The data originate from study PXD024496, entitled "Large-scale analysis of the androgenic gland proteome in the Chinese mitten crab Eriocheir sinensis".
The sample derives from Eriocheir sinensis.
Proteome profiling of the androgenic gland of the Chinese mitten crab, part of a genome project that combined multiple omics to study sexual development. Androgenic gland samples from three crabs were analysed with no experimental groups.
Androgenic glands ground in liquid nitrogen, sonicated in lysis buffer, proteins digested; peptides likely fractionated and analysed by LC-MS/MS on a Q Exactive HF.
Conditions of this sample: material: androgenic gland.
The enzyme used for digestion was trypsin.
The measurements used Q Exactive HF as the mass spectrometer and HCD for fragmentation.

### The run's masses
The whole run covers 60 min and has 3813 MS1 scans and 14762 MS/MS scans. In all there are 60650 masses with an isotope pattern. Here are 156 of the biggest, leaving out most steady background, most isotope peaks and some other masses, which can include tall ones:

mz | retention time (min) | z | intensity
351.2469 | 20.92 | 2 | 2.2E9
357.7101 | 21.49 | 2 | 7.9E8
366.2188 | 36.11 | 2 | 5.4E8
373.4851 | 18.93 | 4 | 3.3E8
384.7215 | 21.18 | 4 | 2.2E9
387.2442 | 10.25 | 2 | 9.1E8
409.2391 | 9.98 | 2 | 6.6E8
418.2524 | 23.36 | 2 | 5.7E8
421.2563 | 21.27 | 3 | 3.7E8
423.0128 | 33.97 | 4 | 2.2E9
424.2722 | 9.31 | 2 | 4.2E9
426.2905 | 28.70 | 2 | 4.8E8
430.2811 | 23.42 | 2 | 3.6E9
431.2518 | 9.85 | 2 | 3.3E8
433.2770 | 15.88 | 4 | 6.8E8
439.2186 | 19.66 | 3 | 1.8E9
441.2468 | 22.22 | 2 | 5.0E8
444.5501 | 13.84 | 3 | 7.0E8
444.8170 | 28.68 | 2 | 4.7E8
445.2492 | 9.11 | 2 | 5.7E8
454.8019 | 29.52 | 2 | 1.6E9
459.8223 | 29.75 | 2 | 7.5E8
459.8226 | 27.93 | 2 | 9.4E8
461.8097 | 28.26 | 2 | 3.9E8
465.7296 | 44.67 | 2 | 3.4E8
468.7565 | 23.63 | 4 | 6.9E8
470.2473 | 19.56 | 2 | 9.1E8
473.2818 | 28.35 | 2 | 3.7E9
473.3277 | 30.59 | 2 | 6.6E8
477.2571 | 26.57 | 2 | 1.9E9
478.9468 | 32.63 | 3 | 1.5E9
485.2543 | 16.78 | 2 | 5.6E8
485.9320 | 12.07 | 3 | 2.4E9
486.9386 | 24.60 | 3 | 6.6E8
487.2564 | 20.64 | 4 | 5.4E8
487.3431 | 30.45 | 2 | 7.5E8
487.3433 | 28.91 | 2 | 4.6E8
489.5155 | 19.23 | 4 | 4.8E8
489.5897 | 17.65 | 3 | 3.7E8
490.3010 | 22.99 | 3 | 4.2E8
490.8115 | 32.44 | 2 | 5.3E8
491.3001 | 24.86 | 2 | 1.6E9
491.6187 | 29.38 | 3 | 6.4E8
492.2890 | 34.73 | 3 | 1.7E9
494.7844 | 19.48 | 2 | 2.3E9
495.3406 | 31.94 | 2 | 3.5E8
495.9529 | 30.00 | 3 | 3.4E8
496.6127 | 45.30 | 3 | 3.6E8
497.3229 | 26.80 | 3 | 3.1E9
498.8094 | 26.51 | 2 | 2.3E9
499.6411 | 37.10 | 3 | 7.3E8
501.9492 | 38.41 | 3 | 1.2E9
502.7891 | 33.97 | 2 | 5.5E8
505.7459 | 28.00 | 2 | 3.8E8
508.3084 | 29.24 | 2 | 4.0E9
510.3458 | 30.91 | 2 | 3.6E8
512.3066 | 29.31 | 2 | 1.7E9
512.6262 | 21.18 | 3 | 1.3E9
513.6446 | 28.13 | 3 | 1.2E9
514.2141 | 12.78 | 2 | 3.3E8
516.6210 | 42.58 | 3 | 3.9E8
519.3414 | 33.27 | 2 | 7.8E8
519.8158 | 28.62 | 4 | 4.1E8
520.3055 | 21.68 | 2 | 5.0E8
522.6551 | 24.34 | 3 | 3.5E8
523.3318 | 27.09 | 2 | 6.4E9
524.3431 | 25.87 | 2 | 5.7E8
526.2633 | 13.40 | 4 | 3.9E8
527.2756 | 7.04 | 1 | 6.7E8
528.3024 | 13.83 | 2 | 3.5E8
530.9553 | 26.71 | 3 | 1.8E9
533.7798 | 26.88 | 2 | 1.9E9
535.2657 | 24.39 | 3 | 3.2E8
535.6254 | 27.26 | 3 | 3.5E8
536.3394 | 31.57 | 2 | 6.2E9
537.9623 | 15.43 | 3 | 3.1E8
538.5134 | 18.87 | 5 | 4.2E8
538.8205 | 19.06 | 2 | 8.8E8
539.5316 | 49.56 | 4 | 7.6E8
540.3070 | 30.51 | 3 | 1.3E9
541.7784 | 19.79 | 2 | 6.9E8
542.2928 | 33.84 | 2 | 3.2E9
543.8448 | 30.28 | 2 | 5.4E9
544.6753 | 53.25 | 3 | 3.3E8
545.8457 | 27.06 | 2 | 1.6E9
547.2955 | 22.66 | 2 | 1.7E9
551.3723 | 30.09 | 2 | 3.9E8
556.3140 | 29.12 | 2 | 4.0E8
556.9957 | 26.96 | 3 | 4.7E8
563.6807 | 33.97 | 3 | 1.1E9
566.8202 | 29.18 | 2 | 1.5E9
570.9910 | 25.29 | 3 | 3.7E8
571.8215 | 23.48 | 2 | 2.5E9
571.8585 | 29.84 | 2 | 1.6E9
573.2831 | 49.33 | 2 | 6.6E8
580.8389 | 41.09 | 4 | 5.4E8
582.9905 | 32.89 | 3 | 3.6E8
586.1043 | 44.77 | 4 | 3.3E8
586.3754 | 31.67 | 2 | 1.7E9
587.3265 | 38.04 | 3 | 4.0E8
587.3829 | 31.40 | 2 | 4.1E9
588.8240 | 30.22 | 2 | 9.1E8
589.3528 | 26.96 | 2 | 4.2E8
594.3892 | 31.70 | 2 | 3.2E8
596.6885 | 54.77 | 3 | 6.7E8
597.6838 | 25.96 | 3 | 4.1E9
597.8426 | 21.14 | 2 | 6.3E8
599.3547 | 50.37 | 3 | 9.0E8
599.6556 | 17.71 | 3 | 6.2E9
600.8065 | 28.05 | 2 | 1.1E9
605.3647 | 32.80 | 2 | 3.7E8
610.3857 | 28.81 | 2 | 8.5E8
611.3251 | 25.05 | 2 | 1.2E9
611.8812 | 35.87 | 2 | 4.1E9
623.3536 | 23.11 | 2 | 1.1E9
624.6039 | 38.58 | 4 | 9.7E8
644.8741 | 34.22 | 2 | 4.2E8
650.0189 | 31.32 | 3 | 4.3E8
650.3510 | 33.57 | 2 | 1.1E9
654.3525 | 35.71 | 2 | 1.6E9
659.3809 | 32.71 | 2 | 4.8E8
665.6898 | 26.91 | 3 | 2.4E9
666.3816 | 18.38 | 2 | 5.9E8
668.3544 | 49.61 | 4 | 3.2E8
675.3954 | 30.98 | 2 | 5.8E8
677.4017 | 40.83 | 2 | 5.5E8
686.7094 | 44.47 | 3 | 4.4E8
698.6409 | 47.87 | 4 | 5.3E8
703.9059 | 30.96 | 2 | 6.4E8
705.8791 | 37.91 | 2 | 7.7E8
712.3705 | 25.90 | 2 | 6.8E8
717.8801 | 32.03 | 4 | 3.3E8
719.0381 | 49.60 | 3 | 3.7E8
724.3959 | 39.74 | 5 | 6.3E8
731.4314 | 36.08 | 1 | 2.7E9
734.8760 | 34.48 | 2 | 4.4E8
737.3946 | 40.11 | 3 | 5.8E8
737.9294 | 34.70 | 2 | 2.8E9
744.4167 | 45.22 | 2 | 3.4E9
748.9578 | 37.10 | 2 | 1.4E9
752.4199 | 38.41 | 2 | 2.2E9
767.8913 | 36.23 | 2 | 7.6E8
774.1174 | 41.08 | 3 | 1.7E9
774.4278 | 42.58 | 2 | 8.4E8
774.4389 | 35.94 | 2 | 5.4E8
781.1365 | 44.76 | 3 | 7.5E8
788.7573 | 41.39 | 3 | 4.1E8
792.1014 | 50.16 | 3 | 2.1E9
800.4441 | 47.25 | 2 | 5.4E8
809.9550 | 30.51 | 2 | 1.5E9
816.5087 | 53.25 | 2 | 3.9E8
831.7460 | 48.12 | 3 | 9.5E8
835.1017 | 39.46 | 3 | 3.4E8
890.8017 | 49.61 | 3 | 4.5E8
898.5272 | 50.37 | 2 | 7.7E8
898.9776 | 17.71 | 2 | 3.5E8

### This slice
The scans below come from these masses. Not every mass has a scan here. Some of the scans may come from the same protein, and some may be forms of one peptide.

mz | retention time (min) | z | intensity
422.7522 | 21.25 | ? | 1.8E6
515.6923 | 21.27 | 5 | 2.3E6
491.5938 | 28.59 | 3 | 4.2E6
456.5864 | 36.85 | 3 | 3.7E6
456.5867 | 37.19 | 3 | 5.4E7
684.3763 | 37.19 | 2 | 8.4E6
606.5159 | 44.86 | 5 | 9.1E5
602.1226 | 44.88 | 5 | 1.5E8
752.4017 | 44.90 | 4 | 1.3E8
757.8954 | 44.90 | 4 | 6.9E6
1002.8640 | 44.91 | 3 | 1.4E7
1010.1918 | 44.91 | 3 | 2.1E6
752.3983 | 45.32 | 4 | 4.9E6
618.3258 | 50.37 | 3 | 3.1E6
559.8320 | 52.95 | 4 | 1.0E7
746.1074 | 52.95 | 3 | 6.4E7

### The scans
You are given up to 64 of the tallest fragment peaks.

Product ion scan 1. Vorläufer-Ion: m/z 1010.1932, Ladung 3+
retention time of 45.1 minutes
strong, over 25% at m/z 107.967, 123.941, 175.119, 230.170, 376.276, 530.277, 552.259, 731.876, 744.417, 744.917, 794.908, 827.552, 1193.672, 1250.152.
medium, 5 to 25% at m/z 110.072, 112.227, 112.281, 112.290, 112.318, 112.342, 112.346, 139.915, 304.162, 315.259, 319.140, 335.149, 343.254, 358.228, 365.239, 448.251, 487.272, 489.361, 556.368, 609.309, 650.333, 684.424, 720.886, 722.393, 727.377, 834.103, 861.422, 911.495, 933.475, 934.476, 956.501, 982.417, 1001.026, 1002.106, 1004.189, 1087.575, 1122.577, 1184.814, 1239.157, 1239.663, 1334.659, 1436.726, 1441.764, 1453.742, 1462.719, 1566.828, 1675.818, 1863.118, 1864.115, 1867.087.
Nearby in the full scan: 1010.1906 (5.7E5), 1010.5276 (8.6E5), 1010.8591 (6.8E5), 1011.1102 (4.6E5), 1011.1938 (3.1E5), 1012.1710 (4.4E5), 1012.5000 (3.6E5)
Fragment ions: 175.12 is y1 +R, 448.25 is y4 +TAT, 861.42 is y7 +HFE, 1453.74 is y13, 727.38 is y13++, 1566.83 is y14 +L, 1250.15 is y20++, 358.23 is b1 +(tmt)-Q, 530.28 is b3 +GD, 731.88 is b9++, 1436.73 is y13-NH3, 1004.19 is prec-H2O+++, 933.48 is internal PHGK(tmt)FD(na), 110.07 is immonium H, 230.17 is tag ion
Assignment: (tmt)-QGDPHGK(tmt)FDLPPGVLEHFETATR plus a sodium ion in place of a proton (+21.982 Da), site not determined
Probability correct: 0.40
From: Hemocyanin subunit 6 (K4EJG5, Eriocheir sinensis), if the peptide is right

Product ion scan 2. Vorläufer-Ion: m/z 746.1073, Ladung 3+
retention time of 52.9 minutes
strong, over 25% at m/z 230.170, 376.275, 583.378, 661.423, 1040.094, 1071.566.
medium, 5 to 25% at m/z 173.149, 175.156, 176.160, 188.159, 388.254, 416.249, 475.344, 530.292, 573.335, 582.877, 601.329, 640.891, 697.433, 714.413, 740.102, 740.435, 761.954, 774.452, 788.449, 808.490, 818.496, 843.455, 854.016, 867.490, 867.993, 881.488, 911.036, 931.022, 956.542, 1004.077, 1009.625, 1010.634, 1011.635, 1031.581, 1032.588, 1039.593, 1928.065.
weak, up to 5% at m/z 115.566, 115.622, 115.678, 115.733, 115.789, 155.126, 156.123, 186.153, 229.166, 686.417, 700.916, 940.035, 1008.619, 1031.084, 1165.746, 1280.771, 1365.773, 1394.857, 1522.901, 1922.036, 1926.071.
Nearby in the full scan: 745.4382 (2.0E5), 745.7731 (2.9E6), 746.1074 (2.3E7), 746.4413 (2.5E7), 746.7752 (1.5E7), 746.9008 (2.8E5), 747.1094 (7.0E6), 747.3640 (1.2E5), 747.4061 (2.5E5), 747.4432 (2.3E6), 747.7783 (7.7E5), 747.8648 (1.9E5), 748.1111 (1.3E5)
Fragment ions: 376.28 is y1 +K(tmt), 475.34 is y2 +V, 661.42 is y3 +W, 808.49 is y4 +F, 1165.75 is y5 +K(tmt), 583.38 is y5++, 1280.77 is y6 +D, 640.89 is y6++, 697.43 is y7++ +L, 1522.90 is y8 +E, 761.95 is y8++, 818.50 is y9++ +I, 854.02 is y10++ +A, 911.04 is y11++ +N, 416.25 is b1 +(tmt)-W, 530.29 is b2 +N, 601.33 is b3 +A, 714.41 is b4 +I, 843.46 is b5 +E, 956.54 is b6 +L, 1071.57 is b7 +D, 788.45 is b9++ +K(tmt)F, 881.49 is b10++ +W, 931.02 is b11++ +V, 388.25 is a1, 573.34 is a3, 686.42 is a4, 740.10 is prec-H2O+++, 740.44 is prec-NH3+++, 230.17 is tag ion
Assignment: (tmt)-WNAIELDK(tmt)FWVK(tmt)
Probability correct: 0.99
From: Hemocyanin subunit 6 (K4EJG5, Eriocheir sinensis)

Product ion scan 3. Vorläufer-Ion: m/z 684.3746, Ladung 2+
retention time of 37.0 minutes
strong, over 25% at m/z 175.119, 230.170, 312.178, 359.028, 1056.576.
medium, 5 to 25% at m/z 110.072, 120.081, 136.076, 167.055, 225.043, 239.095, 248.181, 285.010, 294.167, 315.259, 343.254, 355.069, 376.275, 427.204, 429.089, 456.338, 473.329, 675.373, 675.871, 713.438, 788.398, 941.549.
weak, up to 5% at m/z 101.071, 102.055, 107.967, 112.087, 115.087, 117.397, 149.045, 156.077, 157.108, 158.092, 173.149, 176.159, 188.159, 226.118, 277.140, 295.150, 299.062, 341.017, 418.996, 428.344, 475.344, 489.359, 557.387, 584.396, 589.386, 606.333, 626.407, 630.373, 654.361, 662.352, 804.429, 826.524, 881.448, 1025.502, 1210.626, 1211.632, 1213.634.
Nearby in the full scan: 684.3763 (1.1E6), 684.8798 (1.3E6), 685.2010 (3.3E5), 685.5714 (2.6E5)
Fragment ions: 175.12 is y1 +R, 312.18 is y2 +H, 427.20 is y3 +D, 1025.50 is y8, 343.25 is b1 +(tmt)-L, 456.34 is b2 +L, 584.40 is b3 +Q, 713.44 is b4 +E, 826.52 is b5 +L, 941.55 is b6 +N(deam), 1056.58 is b7 +D, 157.11 is y1-H2O, 158.09 is y1-NH3, 294.17 is y2-H2O, 295.15 is y2-NH3, 315.26 is a1, 428.34 is a2, 675.37 is prec-H2O++, 101.07 is immonium Q, 102.06 is immonium E, 110.07 is immonium H, 112.09 is immonium R-NH3, 230.17 is tag ion, 675.87 is prec-H2O++ 13C
Assignment: (tmt)-LLQELN(deam)DHR
Probability correct: 0.99
From: Hemocyanin subunit 6 (K4EJG5, Eriocheir sinensis)

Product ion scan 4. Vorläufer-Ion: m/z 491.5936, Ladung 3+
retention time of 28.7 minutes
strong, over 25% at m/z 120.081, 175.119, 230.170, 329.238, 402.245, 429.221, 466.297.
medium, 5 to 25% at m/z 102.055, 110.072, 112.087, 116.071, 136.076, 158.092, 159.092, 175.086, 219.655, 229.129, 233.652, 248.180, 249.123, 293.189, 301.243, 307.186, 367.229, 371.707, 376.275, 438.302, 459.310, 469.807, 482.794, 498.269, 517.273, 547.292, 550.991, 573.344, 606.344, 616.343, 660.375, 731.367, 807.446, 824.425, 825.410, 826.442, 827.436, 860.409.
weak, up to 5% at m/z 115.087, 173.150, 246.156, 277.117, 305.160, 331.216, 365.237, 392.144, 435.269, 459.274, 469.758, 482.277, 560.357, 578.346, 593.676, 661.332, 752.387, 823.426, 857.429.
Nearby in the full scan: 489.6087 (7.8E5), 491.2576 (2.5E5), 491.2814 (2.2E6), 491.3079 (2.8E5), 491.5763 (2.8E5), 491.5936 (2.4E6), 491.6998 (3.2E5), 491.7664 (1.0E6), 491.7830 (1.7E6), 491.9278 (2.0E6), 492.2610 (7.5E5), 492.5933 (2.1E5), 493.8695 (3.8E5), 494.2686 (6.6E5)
Fragment ions: 175.12 is y1 +R, 246.16 is y2 +A, 402.25 is y4 +GV, 517.27 is y5 +D, 616.34 is y6 +V, 731.37 is y7 +D, 860.41 is y8 +E, 329.24 is b1 +(tmt)-V, 466.30 is b2 +H, 233.65 is b2++, 307.19 is b3++ +F, 371.71 is b4++ +E, 857.43 is b5 +D, 429.22 is b5++, 158.09 is y1-NH3, 229.13 is y2-NH3, 301.24 is a1, 438.30 is a2, 249.12 is internal FE-CO, 277.12 is internal FE, 392.14 is internal FED, 102.06 is immonium E, 110.07 is immonium H, 112.09 is immonium R-NH3, 120.08 is immonium F, 230.17 is tag ion
Assignment: (tmt)-VHFEDVDGVAR
Probability correct: 0.99
From: Hemocyanin subunit 6 (K4EJG5, Eriocheir sinensis)

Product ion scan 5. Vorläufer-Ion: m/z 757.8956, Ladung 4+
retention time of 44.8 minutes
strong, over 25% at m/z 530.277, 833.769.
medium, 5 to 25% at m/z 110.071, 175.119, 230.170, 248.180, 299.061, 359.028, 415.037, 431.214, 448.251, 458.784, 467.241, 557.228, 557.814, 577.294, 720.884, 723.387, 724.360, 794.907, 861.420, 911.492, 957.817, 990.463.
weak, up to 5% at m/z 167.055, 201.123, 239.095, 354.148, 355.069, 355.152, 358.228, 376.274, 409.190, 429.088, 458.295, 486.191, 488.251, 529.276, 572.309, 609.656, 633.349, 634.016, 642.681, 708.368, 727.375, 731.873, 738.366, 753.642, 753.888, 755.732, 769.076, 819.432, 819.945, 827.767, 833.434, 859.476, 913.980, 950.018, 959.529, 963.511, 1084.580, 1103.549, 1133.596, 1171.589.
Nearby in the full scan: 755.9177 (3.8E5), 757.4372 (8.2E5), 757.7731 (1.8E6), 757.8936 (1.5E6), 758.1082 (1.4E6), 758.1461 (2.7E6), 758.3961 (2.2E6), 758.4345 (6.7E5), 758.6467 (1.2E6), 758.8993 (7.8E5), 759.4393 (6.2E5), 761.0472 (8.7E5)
Fragment ions: 175.12 is y1 +R, 448.25 is y4 +TAT, 577.29 is y5 +E, 724.36 is y6 +F, 861.42 is y7 +H, 431.21 is y7++, 990.46 is y8 +E, 1103.55 is y9 +L, 727.38 is y13++, 755.73 is y18+++, 833.77 is y20+++ +PH, 358.23 is b1 +(tmt)-Q, 530.28 is b3 +GD, 731.87 is b9++, 488.25 is b9+++, 913.98 is b13++, 609.66 is b13+++, 963.51 is b14++ +V, 642.68 is b14+++, 1084.58 is b16++ +LE, 723.39 is b16+++, 769.08 is b17+++ +H, 753.64 is prec-NH3++++, 110.07 is immonium H, 230.17 is tag ion, 753.89 is prec-NH3++++ 13C
Assignment: (tmt)-QGDPHGK(tmt)FDLPPGVLEHFETATR plus a sodium ion in place of a proton (+21.982 Da), site not determined
Probability correct: 0.90
From: Hemocyanin subunit 6 (K4EJG5, Eriocheir sinensis)

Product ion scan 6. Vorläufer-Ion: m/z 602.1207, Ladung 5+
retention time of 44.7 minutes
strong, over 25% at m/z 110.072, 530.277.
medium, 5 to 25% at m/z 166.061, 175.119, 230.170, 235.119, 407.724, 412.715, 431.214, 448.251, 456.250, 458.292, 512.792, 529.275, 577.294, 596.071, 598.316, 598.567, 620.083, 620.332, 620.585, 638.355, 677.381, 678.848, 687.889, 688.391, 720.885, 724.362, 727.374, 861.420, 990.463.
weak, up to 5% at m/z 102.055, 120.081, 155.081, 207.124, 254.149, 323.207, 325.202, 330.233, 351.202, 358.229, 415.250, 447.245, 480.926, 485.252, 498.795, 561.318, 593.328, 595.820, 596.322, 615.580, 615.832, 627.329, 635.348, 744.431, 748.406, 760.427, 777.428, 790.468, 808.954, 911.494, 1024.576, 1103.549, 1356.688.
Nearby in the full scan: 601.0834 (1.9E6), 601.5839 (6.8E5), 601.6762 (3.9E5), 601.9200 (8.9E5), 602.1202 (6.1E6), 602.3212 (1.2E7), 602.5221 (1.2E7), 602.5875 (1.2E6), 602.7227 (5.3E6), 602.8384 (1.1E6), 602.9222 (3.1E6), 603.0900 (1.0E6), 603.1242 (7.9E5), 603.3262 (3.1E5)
Relative to scan 5, the neutral mass is about 21.99 Da lighter. Shared peaks include that scan's y4, y5, y6, y7, y7++, y8, y9 and y13++. Shifted by that mass, divided by the ion's charge: that scan's b9++ to 720.89, b9+++ to 480.93, b14+++ to 635.35, y18+++ to 748.41.
Fragment ions: 175.12 is y1 +R, 448.25 is y4 +TAT, 577.29 is y5 +E, 724.36 is y6 +F, 861.42 is y7 +H, 431.21 is y7++, 990.46 is y8 +E, 1103.55 is y9 +L, 1356.69 is y12 +PGV, 678.85 is y12++, 727.37 is y13++ +P, 485.25 is y13+++, 748.41 is y18+++, 358.23 is b1 +(tmt)-Q, 415.25 is b2 +G, 530.28 is b3 +D, 627.33 is b4 +P, 720.89 is b9++, 480.93 is b9+++, 777.43 is b10++ +L, 635.35 is b14+++, 330.23 is a1, 155.08 is internal PG, 207.12 is internal PH-CO, 235.12 is internal PH, 254.15 is internal PGV, 351.20 is internal PPGV, 593.33 is internal PPGVLE, 677.38 is internal GK(tmt)FD, 911.49 is internal PHGK(tmt)FD, 102.06 is immonium E, 110.07 is immonium H, 120.08 is immonium F, 230.17 is tag ion
Assignment: (tmt)-QGDPHGK(tmt)FDLPPGVLEHFETATR
Probability correct: 0.99
From: Hemocyanin subunit 6 (K4EJG5, Eriocheir sinensis)

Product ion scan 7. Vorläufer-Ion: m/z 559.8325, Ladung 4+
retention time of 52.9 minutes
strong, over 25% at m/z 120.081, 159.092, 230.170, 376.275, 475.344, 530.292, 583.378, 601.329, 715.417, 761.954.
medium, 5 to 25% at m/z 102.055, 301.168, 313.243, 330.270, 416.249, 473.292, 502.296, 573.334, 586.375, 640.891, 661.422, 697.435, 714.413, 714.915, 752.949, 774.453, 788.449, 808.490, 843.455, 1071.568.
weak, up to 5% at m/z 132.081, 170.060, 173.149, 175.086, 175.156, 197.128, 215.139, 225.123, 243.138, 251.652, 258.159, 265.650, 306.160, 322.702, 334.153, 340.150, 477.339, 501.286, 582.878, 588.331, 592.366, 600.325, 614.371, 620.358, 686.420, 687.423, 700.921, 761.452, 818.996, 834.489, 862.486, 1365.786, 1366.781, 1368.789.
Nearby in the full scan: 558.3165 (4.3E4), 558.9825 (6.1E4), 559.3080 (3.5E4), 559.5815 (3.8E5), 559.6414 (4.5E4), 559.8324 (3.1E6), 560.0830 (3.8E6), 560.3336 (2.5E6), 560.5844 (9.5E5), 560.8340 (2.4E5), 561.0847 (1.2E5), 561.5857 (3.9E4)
Same neutral mass as scan 2, at another charge and at about the same time. Shared peaks include that scan's y1, y2, y3, y4, y5++, y6++, y7++ and y8++.
Fragment ions: 376.28 is y1 +K(tmt), 475.34 is y2 +V, 661.42 is y3 +W, 808.49 is y4 +F, 583.38 is y5++ +K(tmt), 640.89 is y6++ +D, 697.44 is y7++ +L, 761.95 is y8++ +E, 416.25 is b1 +(tmt)-W, 530.29 is b2 +N, 601.33 is b3 +A, 714.41 is b4 +I, 843.46 is b5 +E, 1071.57 is b7 +LD, 714.92 is b8++ +K(tmt), 788.45 is b9++ +F, 322.70 is y3-NH3++, 752.95 is y8-H2O++, 502.30 is a2, 573.33 is a3, 686.42 is a4, 306.16 is internal FW-CO, 334.15 is internal FW, 473.29 is internal DK(tmt), 586.38 is internal LDK(tmt), 620.36 is internal DK(tmt)F, 715.42 is internal ELDK(tmt), 102.06 is immonium E, 120.08 is immonium F, 159.09 is immonium W, 230.17 is tag ion
Assignment: (tmt)-WNAIELDK(tmt)FWVK(tmt)
Probability correct: 0.99
From: Hemocyanin subunit 6 (K4EJG5, Eriocheir sinensis)

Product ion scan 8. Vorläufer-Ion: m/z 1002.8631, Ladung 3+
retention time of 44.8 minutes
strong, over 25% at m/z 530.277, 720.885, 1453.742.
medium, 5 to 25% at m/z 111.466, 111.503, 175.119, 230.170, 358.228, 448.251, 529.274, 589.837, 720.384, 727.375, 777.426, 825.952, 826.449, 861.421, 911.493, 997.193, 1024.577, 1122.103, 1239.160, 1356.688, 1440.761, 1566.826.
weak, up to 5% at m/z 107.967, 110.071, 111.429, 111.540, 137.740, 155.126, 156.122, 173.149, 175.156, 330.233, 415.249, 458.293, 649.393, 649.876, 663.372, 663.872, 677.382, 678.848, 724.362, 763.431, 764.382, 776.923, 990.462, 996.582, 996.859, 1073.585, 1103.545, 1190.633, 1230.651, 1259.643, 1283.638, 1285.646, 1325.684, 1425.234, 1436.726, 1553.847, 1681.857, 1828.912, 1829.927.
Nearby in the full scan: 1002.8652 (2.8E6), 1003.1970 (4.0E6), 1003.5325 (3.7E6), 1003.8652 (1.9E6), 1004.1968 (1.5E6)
The same neutral mass as scan 6, in a different charge state and at about the same time. Shared peaks include scan 6's y4, y6, y7, y8, y9, y12, y12++ and y13++.
Fragment ions: 175.12 is y1 +R, 448.25 is y4 +TAT, 724.36 is y6 +FE, 861.42 is y7 +H, 990.46 is y8 +E, 1103.55 is y9 +L, 1259.64 is y11 +GV, 1356.69 is y12 +P, 678.85 is y12++, 1453.74 is y13 +P, 727.38 is y13++, 1566.83 is y14 +L, 1681.86 is y15 +D, 1828.91 is y16 +F, 1122.10 is y18++ +GK(tmt), 1190.63 is y19++ +H, 1239.16 is y20++ +P, 358.23 is b1 +(tmt)-Q, 415.25 is b2 +G, 530.28 is b3 +D, 764.38 is b5 +PH, 589.84 is b7++ +GK(tmt), 663.37 is b8++ +F, 1440.76 is b9 +D, 720.89 is b9++, 1553.85 is b10 +L, 777.43 is b10++, 825.95 is b11++ +P, 1073.59 is b16++, 1436.73 is y13-NH3, 1230.65 is y20-NH3++, 330.23 is a1, 996.86 is prec-H2O+++, 997.19 is prec-NH3+++, 649.39 is internal PHGK(tmt), 677.38 is internal GK(tmt)FD, 911.49 is internal PHGK(tmt)FD, 110.07 is immonium H, 230.17 is tag ion, 663.87 is b8++ 13C, 826.45 is b11++ 13C, 1829.93 is y16 13C
Assignment: (tmt)-QGDPHGK(tmt)FDLPPGVLEHFETATR
Probability correct: 0.99
From: Hemocyanin subunit 6 (K4EJG5, Eriocheir sinensis)

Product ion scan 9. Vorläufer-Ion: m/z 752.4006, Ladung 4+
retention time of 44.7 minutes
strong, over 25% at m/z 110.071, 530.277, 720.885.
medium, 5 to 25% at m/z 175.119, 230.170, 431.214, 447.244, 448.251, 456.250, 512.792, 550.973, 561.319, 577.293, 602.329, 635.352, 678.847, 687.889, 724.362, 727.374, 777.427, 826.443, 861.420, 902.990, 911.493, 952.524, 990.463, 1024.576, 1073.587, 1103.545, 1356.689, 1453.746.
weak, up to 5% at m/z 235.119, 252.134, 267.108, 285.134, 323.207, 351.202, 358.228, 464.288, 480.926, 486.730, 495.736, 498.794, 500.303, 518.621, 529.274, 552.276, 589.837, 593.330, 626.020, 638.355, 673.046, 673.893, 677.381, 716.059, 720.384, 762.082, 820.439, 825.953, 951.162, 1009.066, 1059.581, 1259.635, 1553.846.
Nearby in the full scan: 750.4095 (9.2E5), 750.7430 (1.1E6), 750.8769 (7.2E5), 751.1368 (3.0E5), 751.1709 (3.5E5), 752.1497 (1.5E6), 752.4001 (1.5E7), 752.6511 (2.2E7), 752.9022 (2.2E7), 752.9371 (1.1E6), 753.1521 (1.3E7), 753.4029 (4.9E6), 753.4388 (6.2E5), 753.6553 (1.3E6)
The same neutral mass as scan 8, at another charge and at about the same time. Shared peaks include scan 8's y7, y8, y9, y11, y12, y12++, y13 and y13++.
Fragment ions: 175.12 is y1 +R, 448.25 is y4 +TAT, 577.29 is y5 +E, 724.36 is y6 +F, 861.42 is y7 +H, 431.21 is y7++, 990.46 is y8 +E, 495.74 is y8++, 1103.55 is y9 +L, 552.28 is y9++, 1259.64 is y11 +GV, 1356.69 is y12 +P, 678.85 is y12++, 1453.75 is y13 +P, 727.37 is y13++, 826.44 is y20+++, 358.23 is b1 +(tmt)-Q, 530.28 is b3 +GD, 589.84 is b7++, 720.89 is b9++ +FD, 480.93 is b9+++, 1553.85 is b10 +L, 777.43 is b10++, 518.62 is b10+++, 825.95 is b11++ +P, 550.97 is b11+++, 902.99 is b13++ +PG, 602.33 is b13+++, 952.52 is b14++ +V, 635.35 is b14+++, 1009.07 is b15++ +L, 673.05 is b15+++, 1073.59 is b16++ +E, 716.06 is b16+++, 486.73 is y8-H2O++, 235.12 is internal PH, 252.13 is internal PPG, 267.11 is internal EH, 285.13 is internal HF, 351.20 is internal PPGV, 464.29 is internal PPGVL, 593.33 is internal PPGVLE, 677.38 is internal GK(tmt)FD, 911.49 is internal PHGK(tmt)FD, 110.07 is immonium H, 230.17 is tag ion
Assignment: (tmt)-QGDPHGK(tmt)FDLPPGVLEHFETATR
Probability correct: 0.99
From: Hemocyanin subunit 6 (K4EJG5, Eriocheir sinensis)

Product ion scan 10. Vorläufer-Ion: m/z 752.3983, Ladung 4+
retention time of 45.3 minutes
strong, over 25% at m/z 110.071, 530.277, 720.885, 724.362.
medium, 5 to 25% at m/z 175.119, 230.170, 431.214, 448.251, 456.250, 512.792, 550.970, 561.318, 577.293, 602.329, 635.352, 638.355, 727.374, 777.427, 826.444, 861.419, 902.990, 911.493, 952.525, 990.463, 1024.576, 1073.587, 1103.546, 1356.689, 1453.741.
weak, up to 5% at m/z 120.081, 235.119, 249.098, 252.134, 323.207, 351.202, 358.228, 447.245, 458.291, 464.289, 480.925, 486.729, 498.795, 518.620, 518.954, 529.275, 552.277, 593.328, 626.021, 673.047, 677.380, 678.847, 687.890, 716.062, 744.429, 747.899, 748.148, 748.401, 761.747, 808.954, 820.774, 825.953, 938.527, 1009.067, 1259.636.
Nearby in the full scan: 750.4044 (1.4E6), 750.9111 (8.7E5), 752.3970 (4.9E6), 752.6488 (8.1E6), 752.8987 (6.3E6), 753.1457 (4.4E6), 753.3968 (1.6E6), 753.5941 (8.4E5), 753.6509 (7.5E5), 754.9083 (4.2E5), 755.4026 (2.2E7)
Same neutral mass as scan 6, in a different charge state. The peaks in common include that scan's y7, y7++, y8, y9, y12, y12++, y13++ and y18+++.
Fragment ions: 175.12 is y1 +R, 448.25 is y4 +TAT, 577.29 is y5 +E, 724.36 is y6 +F, 861.42 is y7 +H, 431.21 is y7++, 990.46 is y8 +E, 1103.55 is y9 +L, 552.28 is y9++, 1259.64 is y11 +GV, 1356.69 is y12 +P, 678.85 is y12++, 1453.74 is y13 +P, 727.37 is y13++, 748.40 is y18+++, 826.44 is y20+++ +PH, 358.23 is b1 +(tmt)-Q, 530.28 is b3 +GD, 720.89 is b9++, 480.93 is b9+++, 777.43 is b10++ +L, 518.62 is b10+++, 825.95 is b11++ +P, 550.97 is b11+++, 902.99 is b13++ +PG, 602.33 is b13+++, 952.53 is b14++ +V, 635.35 is b14+++, 1009.07 is b15++ +L, 673.05 is b15+++, 1073.59 is b16++ +E, 716.06 is b16+++, 761.75 is b17+++ +H, 486.73 is y8-H2O++, 747.90 is prec-H2O++++, 748.15 is prec-NH3++++, 235.12 is internal PH, 252.13 is internal PPG, 351.20 is internal PPGV, 464.29 is internal PPGVL, 593.33 is internal PPGVLE, 677.38 is internal GK(tmt)FD, 911.49 is internal PHGK(tmt)FD, 110.07 is immonium H, 120.08 is immonium F, 230.17 is tag ion, 518.95 is b10+++ 13C
Assignment: (tmt)-QGDPHGK(tmt)FDLPPGVLEHFETATR
Probability correct: 0.99
From: Hemocyanin subunit 6 (K4EJG5, Eriocheir sinensis)

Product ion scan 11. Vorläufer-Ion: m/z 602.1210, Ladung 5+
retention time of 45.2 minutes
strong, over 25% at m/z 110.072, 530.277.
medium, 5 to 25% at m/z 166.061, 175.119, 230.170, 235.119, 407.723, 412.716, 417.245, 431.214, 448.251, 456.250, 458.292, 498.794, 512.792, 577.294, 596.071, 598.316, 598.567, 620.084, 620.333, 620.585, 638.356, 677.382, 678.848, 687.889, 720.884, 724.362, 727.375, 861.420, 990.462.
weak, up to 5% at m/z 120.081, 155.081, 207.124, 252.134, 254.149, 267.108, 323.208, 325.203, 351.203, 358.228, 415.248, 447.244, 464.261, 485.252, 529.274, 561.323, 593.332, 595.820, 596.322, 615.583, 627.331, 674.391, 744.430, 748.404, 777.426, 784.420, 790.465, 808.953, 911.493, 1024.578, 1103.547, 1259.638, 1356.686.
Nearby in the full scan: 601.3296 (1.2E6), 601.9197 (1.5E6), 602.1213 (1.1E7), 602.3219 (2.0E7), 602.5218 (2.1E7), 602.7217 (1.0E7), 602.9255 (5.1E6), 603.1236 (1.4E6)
The same neutral mass as scan 8, in a different charge state and at about the same time. Recurring here: scan 8's y6, y7, y8, y9, y11, y12, y12++ and y13++.
Fragment ions: 175.12 is y1 +R, 448.25 is y4 +TAT, 577.29 is y5 +E, 724.36 is y6 +F, 861.42 is y7 +H, 431.21 is y7++, 990.46 is y8 +E, 1103.55 is y9 +L, 1259.64 is y11 +GV, 1356.69 is y12 +P, 678.85 is y12++, 727.38 is y13++ +P, 485.25 is y13+++, 748.40 is y18+++, 358.23 is b1 +(tmt)-Q, 415.25 is b2 +G, 530.28 is b3 +D, 627.33 is b4 +P, 720.88 is b9++, 777.43 is b10++ +L, 155.08 is internal PG, 207.12 is internal PH-CO, 235.12 is internal PH, 252.13 is internal PPG, 254.15 is internal PGV, 267.11 is internal EH, 351.20 is internal PPGV, 593.33 is internal PPGVLE, 677.38 is internal GK(tmt)FD, 911.49 is internal PHGK(tmt)FD, 110.07 is immonium H, 120.08 is immonium F, 230.17 is tag ion
Assignment: (tmt)-QGDPHGK(tmt)FDLPPGVLEHFETATR
Probability correct: 0.99
From: Hemocyanin subunit 6 (K4EJG5, Eriocheir sinensis)

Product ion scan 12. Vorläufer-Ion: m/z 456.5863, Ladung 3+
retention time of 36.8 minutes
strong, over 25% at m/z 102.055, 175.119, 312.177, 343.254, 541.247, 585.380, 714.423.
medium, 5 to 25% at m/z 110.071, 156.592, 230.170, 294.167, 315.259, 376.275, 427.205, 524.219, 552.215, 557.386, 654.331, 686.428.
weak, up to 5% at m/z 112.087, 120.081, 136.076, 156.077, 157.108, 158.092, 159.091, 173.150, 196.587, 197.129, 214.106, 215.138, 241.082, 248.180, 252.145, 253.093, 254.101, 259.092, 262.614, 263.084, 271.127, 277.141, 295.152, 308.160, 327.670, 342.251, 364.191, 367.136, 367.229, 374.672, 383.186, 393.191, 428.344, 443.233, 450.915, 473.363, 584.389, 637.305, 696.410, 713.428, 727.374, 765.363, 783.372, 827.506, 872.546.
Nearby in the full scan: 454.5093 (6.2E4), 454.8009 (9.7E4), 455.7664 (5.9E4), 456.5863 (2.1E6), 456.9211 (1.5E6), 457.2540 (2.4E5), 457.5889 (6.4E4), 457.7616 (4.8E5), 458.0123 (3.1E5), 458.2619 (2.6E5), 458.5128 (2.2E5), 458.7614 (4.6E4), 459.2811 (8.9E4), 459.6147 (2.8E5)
Same neutral mass as scan 3, in a different charge state and at about the same time. A modification may sit on another residue here, which would move the fragments between the two sites. The peaks in common include that scan's b1, y1, y2 and y3.
Fragment ions: 175.12 is y1 +R, 312.18 is y2 +H, 156.59 is y2++, 427.21 is y3 +D, 214.11 is y3++, 541.25 is y4 +N, 271.13 is y4++, 654.33 is y5 +L, 327.67 is y5++, 783.37 is y6 +E, 343.25 is b1 +(tmt)-L, 585.38 is b3 +LQ(deam), 714.42 is b4 +E, 827.51 is b5 +L, 157.11 is y1-H2O, 158.09 is y1-NH3, 294.17 is y2-H2O, 295.15 is y2-NH3, 524.22 is y4-NH3, 262.61 is y4-NH3++, 637.31 is y5-NH3, 765.36 is y6-H2O, 383.19 is y6-H2O++, 696.41 is b4-H2O, 315.26 is a1, 428.34 is a2, 557.39 is a3, 686.43 is a4, 450.92 is prec-NH3+++, 241.08 is internal Q(deam)E-H2O, 253.09 is internal DH, 259.09 is internal Q(deam)E, 367.14 is internal NDH, 102.06 is immonium E, 110.07 is immonium H, 112.09 is immonium R-NH3, 230.17 is tag ion
Assignment: (tmt)-LLQ(deam)ELNDHR
Probability correct: 0.98
From: Hemocyanin subunit 6 (K4EJG5, Eriocheir sinensis)

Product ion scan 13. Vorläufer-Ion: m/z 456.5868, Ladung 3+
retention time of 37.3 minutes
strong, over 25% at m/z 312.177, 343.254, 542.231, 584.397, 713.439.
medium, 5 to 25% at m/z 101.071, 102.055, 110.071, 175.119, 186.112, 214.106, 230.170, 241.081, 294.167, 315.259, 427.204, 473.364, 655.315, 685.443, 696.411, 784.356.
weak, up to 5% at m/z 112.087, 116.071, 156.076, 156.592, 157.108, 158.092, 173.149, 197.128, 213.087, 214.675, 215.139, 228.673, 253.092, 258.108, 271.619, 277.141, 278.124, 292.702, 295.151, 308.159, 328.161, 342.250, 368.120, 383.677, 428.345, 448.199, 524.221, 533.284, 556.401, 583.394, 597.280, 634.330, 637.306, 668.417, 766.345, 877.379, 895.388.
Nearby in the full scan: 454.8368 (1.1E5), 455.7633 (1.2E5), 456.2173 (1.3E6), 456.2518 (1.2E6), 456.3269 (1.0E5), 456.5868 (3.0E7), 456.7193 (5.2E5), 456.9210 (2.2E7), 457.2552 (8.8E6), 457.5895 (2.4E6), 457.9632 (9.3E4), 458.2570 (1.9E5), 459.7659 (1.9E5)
Same precursor as scan 12. A modification may sit on another residue here, which would move the fragments between the two sites. Shared peaks include that scan's b1, y1, y2, y2++, y3 and y3++.
Fragment ions: 175.12 is y1 +R, 312.18 is y2 +H, 156.59 is y2++, 427.20 is y3 +D, 214.11 is y3++, 542.23 is y4 +N(deam), 271.62 is y4++, 655.32 is y5 +L, 328.16 is y5++, 784.36 is y6 +E, 343.25 is b1 +(tmt)-L, 584.40 is b3 +LQ, 713.44 is b4 +E, 157.11 is y1-H2O, 158.09 is y1-NH3, 294.17 is y2-H2O, 295.15 is y2-NH3, 524.22 is y4-H2O, 637.31 is y5-H2O, 766.35 is y6-H2O, 383.68 is y6-H2O++, 895.39 is y7-NH3, 448.20 is y7-NH3++, 696.41 is b4-NH3, 315.26 is a1, 428.35 is a2, 556.40 is a3, 685.44 is a4, 253.09 is internal DH, 258.11 is internal QE, 368.12 is internal N(deam)DH, 101.07 is immonium Q, 102.06 is immonium E, 110.07 is immonium H, 112.09 is immonium R-NH3, 230.17 is tag ion
Assignment: (tmt)-LLQELN(deam)DHR
Probability correct: 0.99
From: Hemocyanin subunit 6 (K4EJG5, Eriocheir sinensis)

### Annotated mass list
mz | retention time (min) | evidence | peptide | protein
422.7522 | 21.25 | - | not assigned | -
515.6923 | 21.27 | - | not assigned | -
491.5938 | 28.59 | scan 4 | (tmt)-VHFEDVDGVAR | Hemocyanin subunit 6 (K4EJG5)
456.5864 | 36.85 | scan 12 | (tmt)-LLQ(deam)ELNDHR | Hemocyanin subunit 6 (K4EJG5)
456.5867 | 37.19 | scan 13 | (tmt)-LLQELN(deam)DHR | Hemocyanin subunit 6 (K4EJG5)
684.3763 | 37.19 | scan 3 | (tmt)-LLQELN(deam)DHR | Hemocyanin subunit 6 (K4EJG5)
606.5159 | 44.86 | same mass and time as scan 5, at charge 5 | (tmt)-QGDPHGK(tmt)FDLPPGVLEHFETATR, carrying a sodium ion in place of a proton (+21.982 Da) at an undetermined site | Hemocyanin subunit 6 (K4EJG5)
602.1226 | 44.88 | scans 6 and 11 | (tmt)-QGDPHGK(tmt)FDLPPGVLEHFETATR | Hemocyanin subunit 6 (K4EJG5)
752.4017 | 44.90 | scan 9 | (tmt)-QGDPHGK(tmt)FDLPPGVLEHFETATR | Hemocyanin subunit 6 (K4EJG5)
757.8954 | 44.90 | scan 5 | (tmt)-QGDPHGK(tmt)FDLPPGVLEHFETATR plus a sodium ion in place of a proton (+21.982 Da), site not determined | Hemocyanin subunit 6 (K4EJG5)
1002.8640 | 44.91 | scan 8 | (tmt)-QGDPHGK(tmt)FDLPPGVLEHFETATR | Hemocyanin subunit 6 (K4EJG5)
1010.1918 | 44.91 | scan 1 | (tmt)-QGDPHGK(tmt)FDLPPGVLEHFETATR with a sodium ion in place of a proton (+21.982 Da); the site is not settled (only a guess) | Hemocyanin subunit 6 (K4EJG5), if the peptide is right
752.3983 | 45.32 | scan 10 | (tmt)-QGDPHGK(tmt)FDLPPGVLEHFETATR | Hemocyanin subunit 6 (K4EJG5)
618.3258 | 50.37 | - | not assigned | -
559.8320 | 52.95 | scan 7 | (tmt)-WNAIELDK(tmt)FWVK(tmt) | Hemocyanin subunit 6 (K4EJG5)
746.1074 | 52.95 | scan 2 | (tmt)-WNAIELDK(tmt)FWVK(tmt) | Hemocyanin subunit 6 (K4EJG5)

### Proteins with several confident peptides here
- Scans 2, 3, 4, 5, 6, 7, 8, 9, 10, 11, 12 and 13: 4 peptides of Hemocyanin subunit 6 (K4EJG5, Eriocheir sinensis). These scans cover residues 90-98, 310-320, 389-411 and 535-546 of its 688 residues. Scan 1 may belong here too.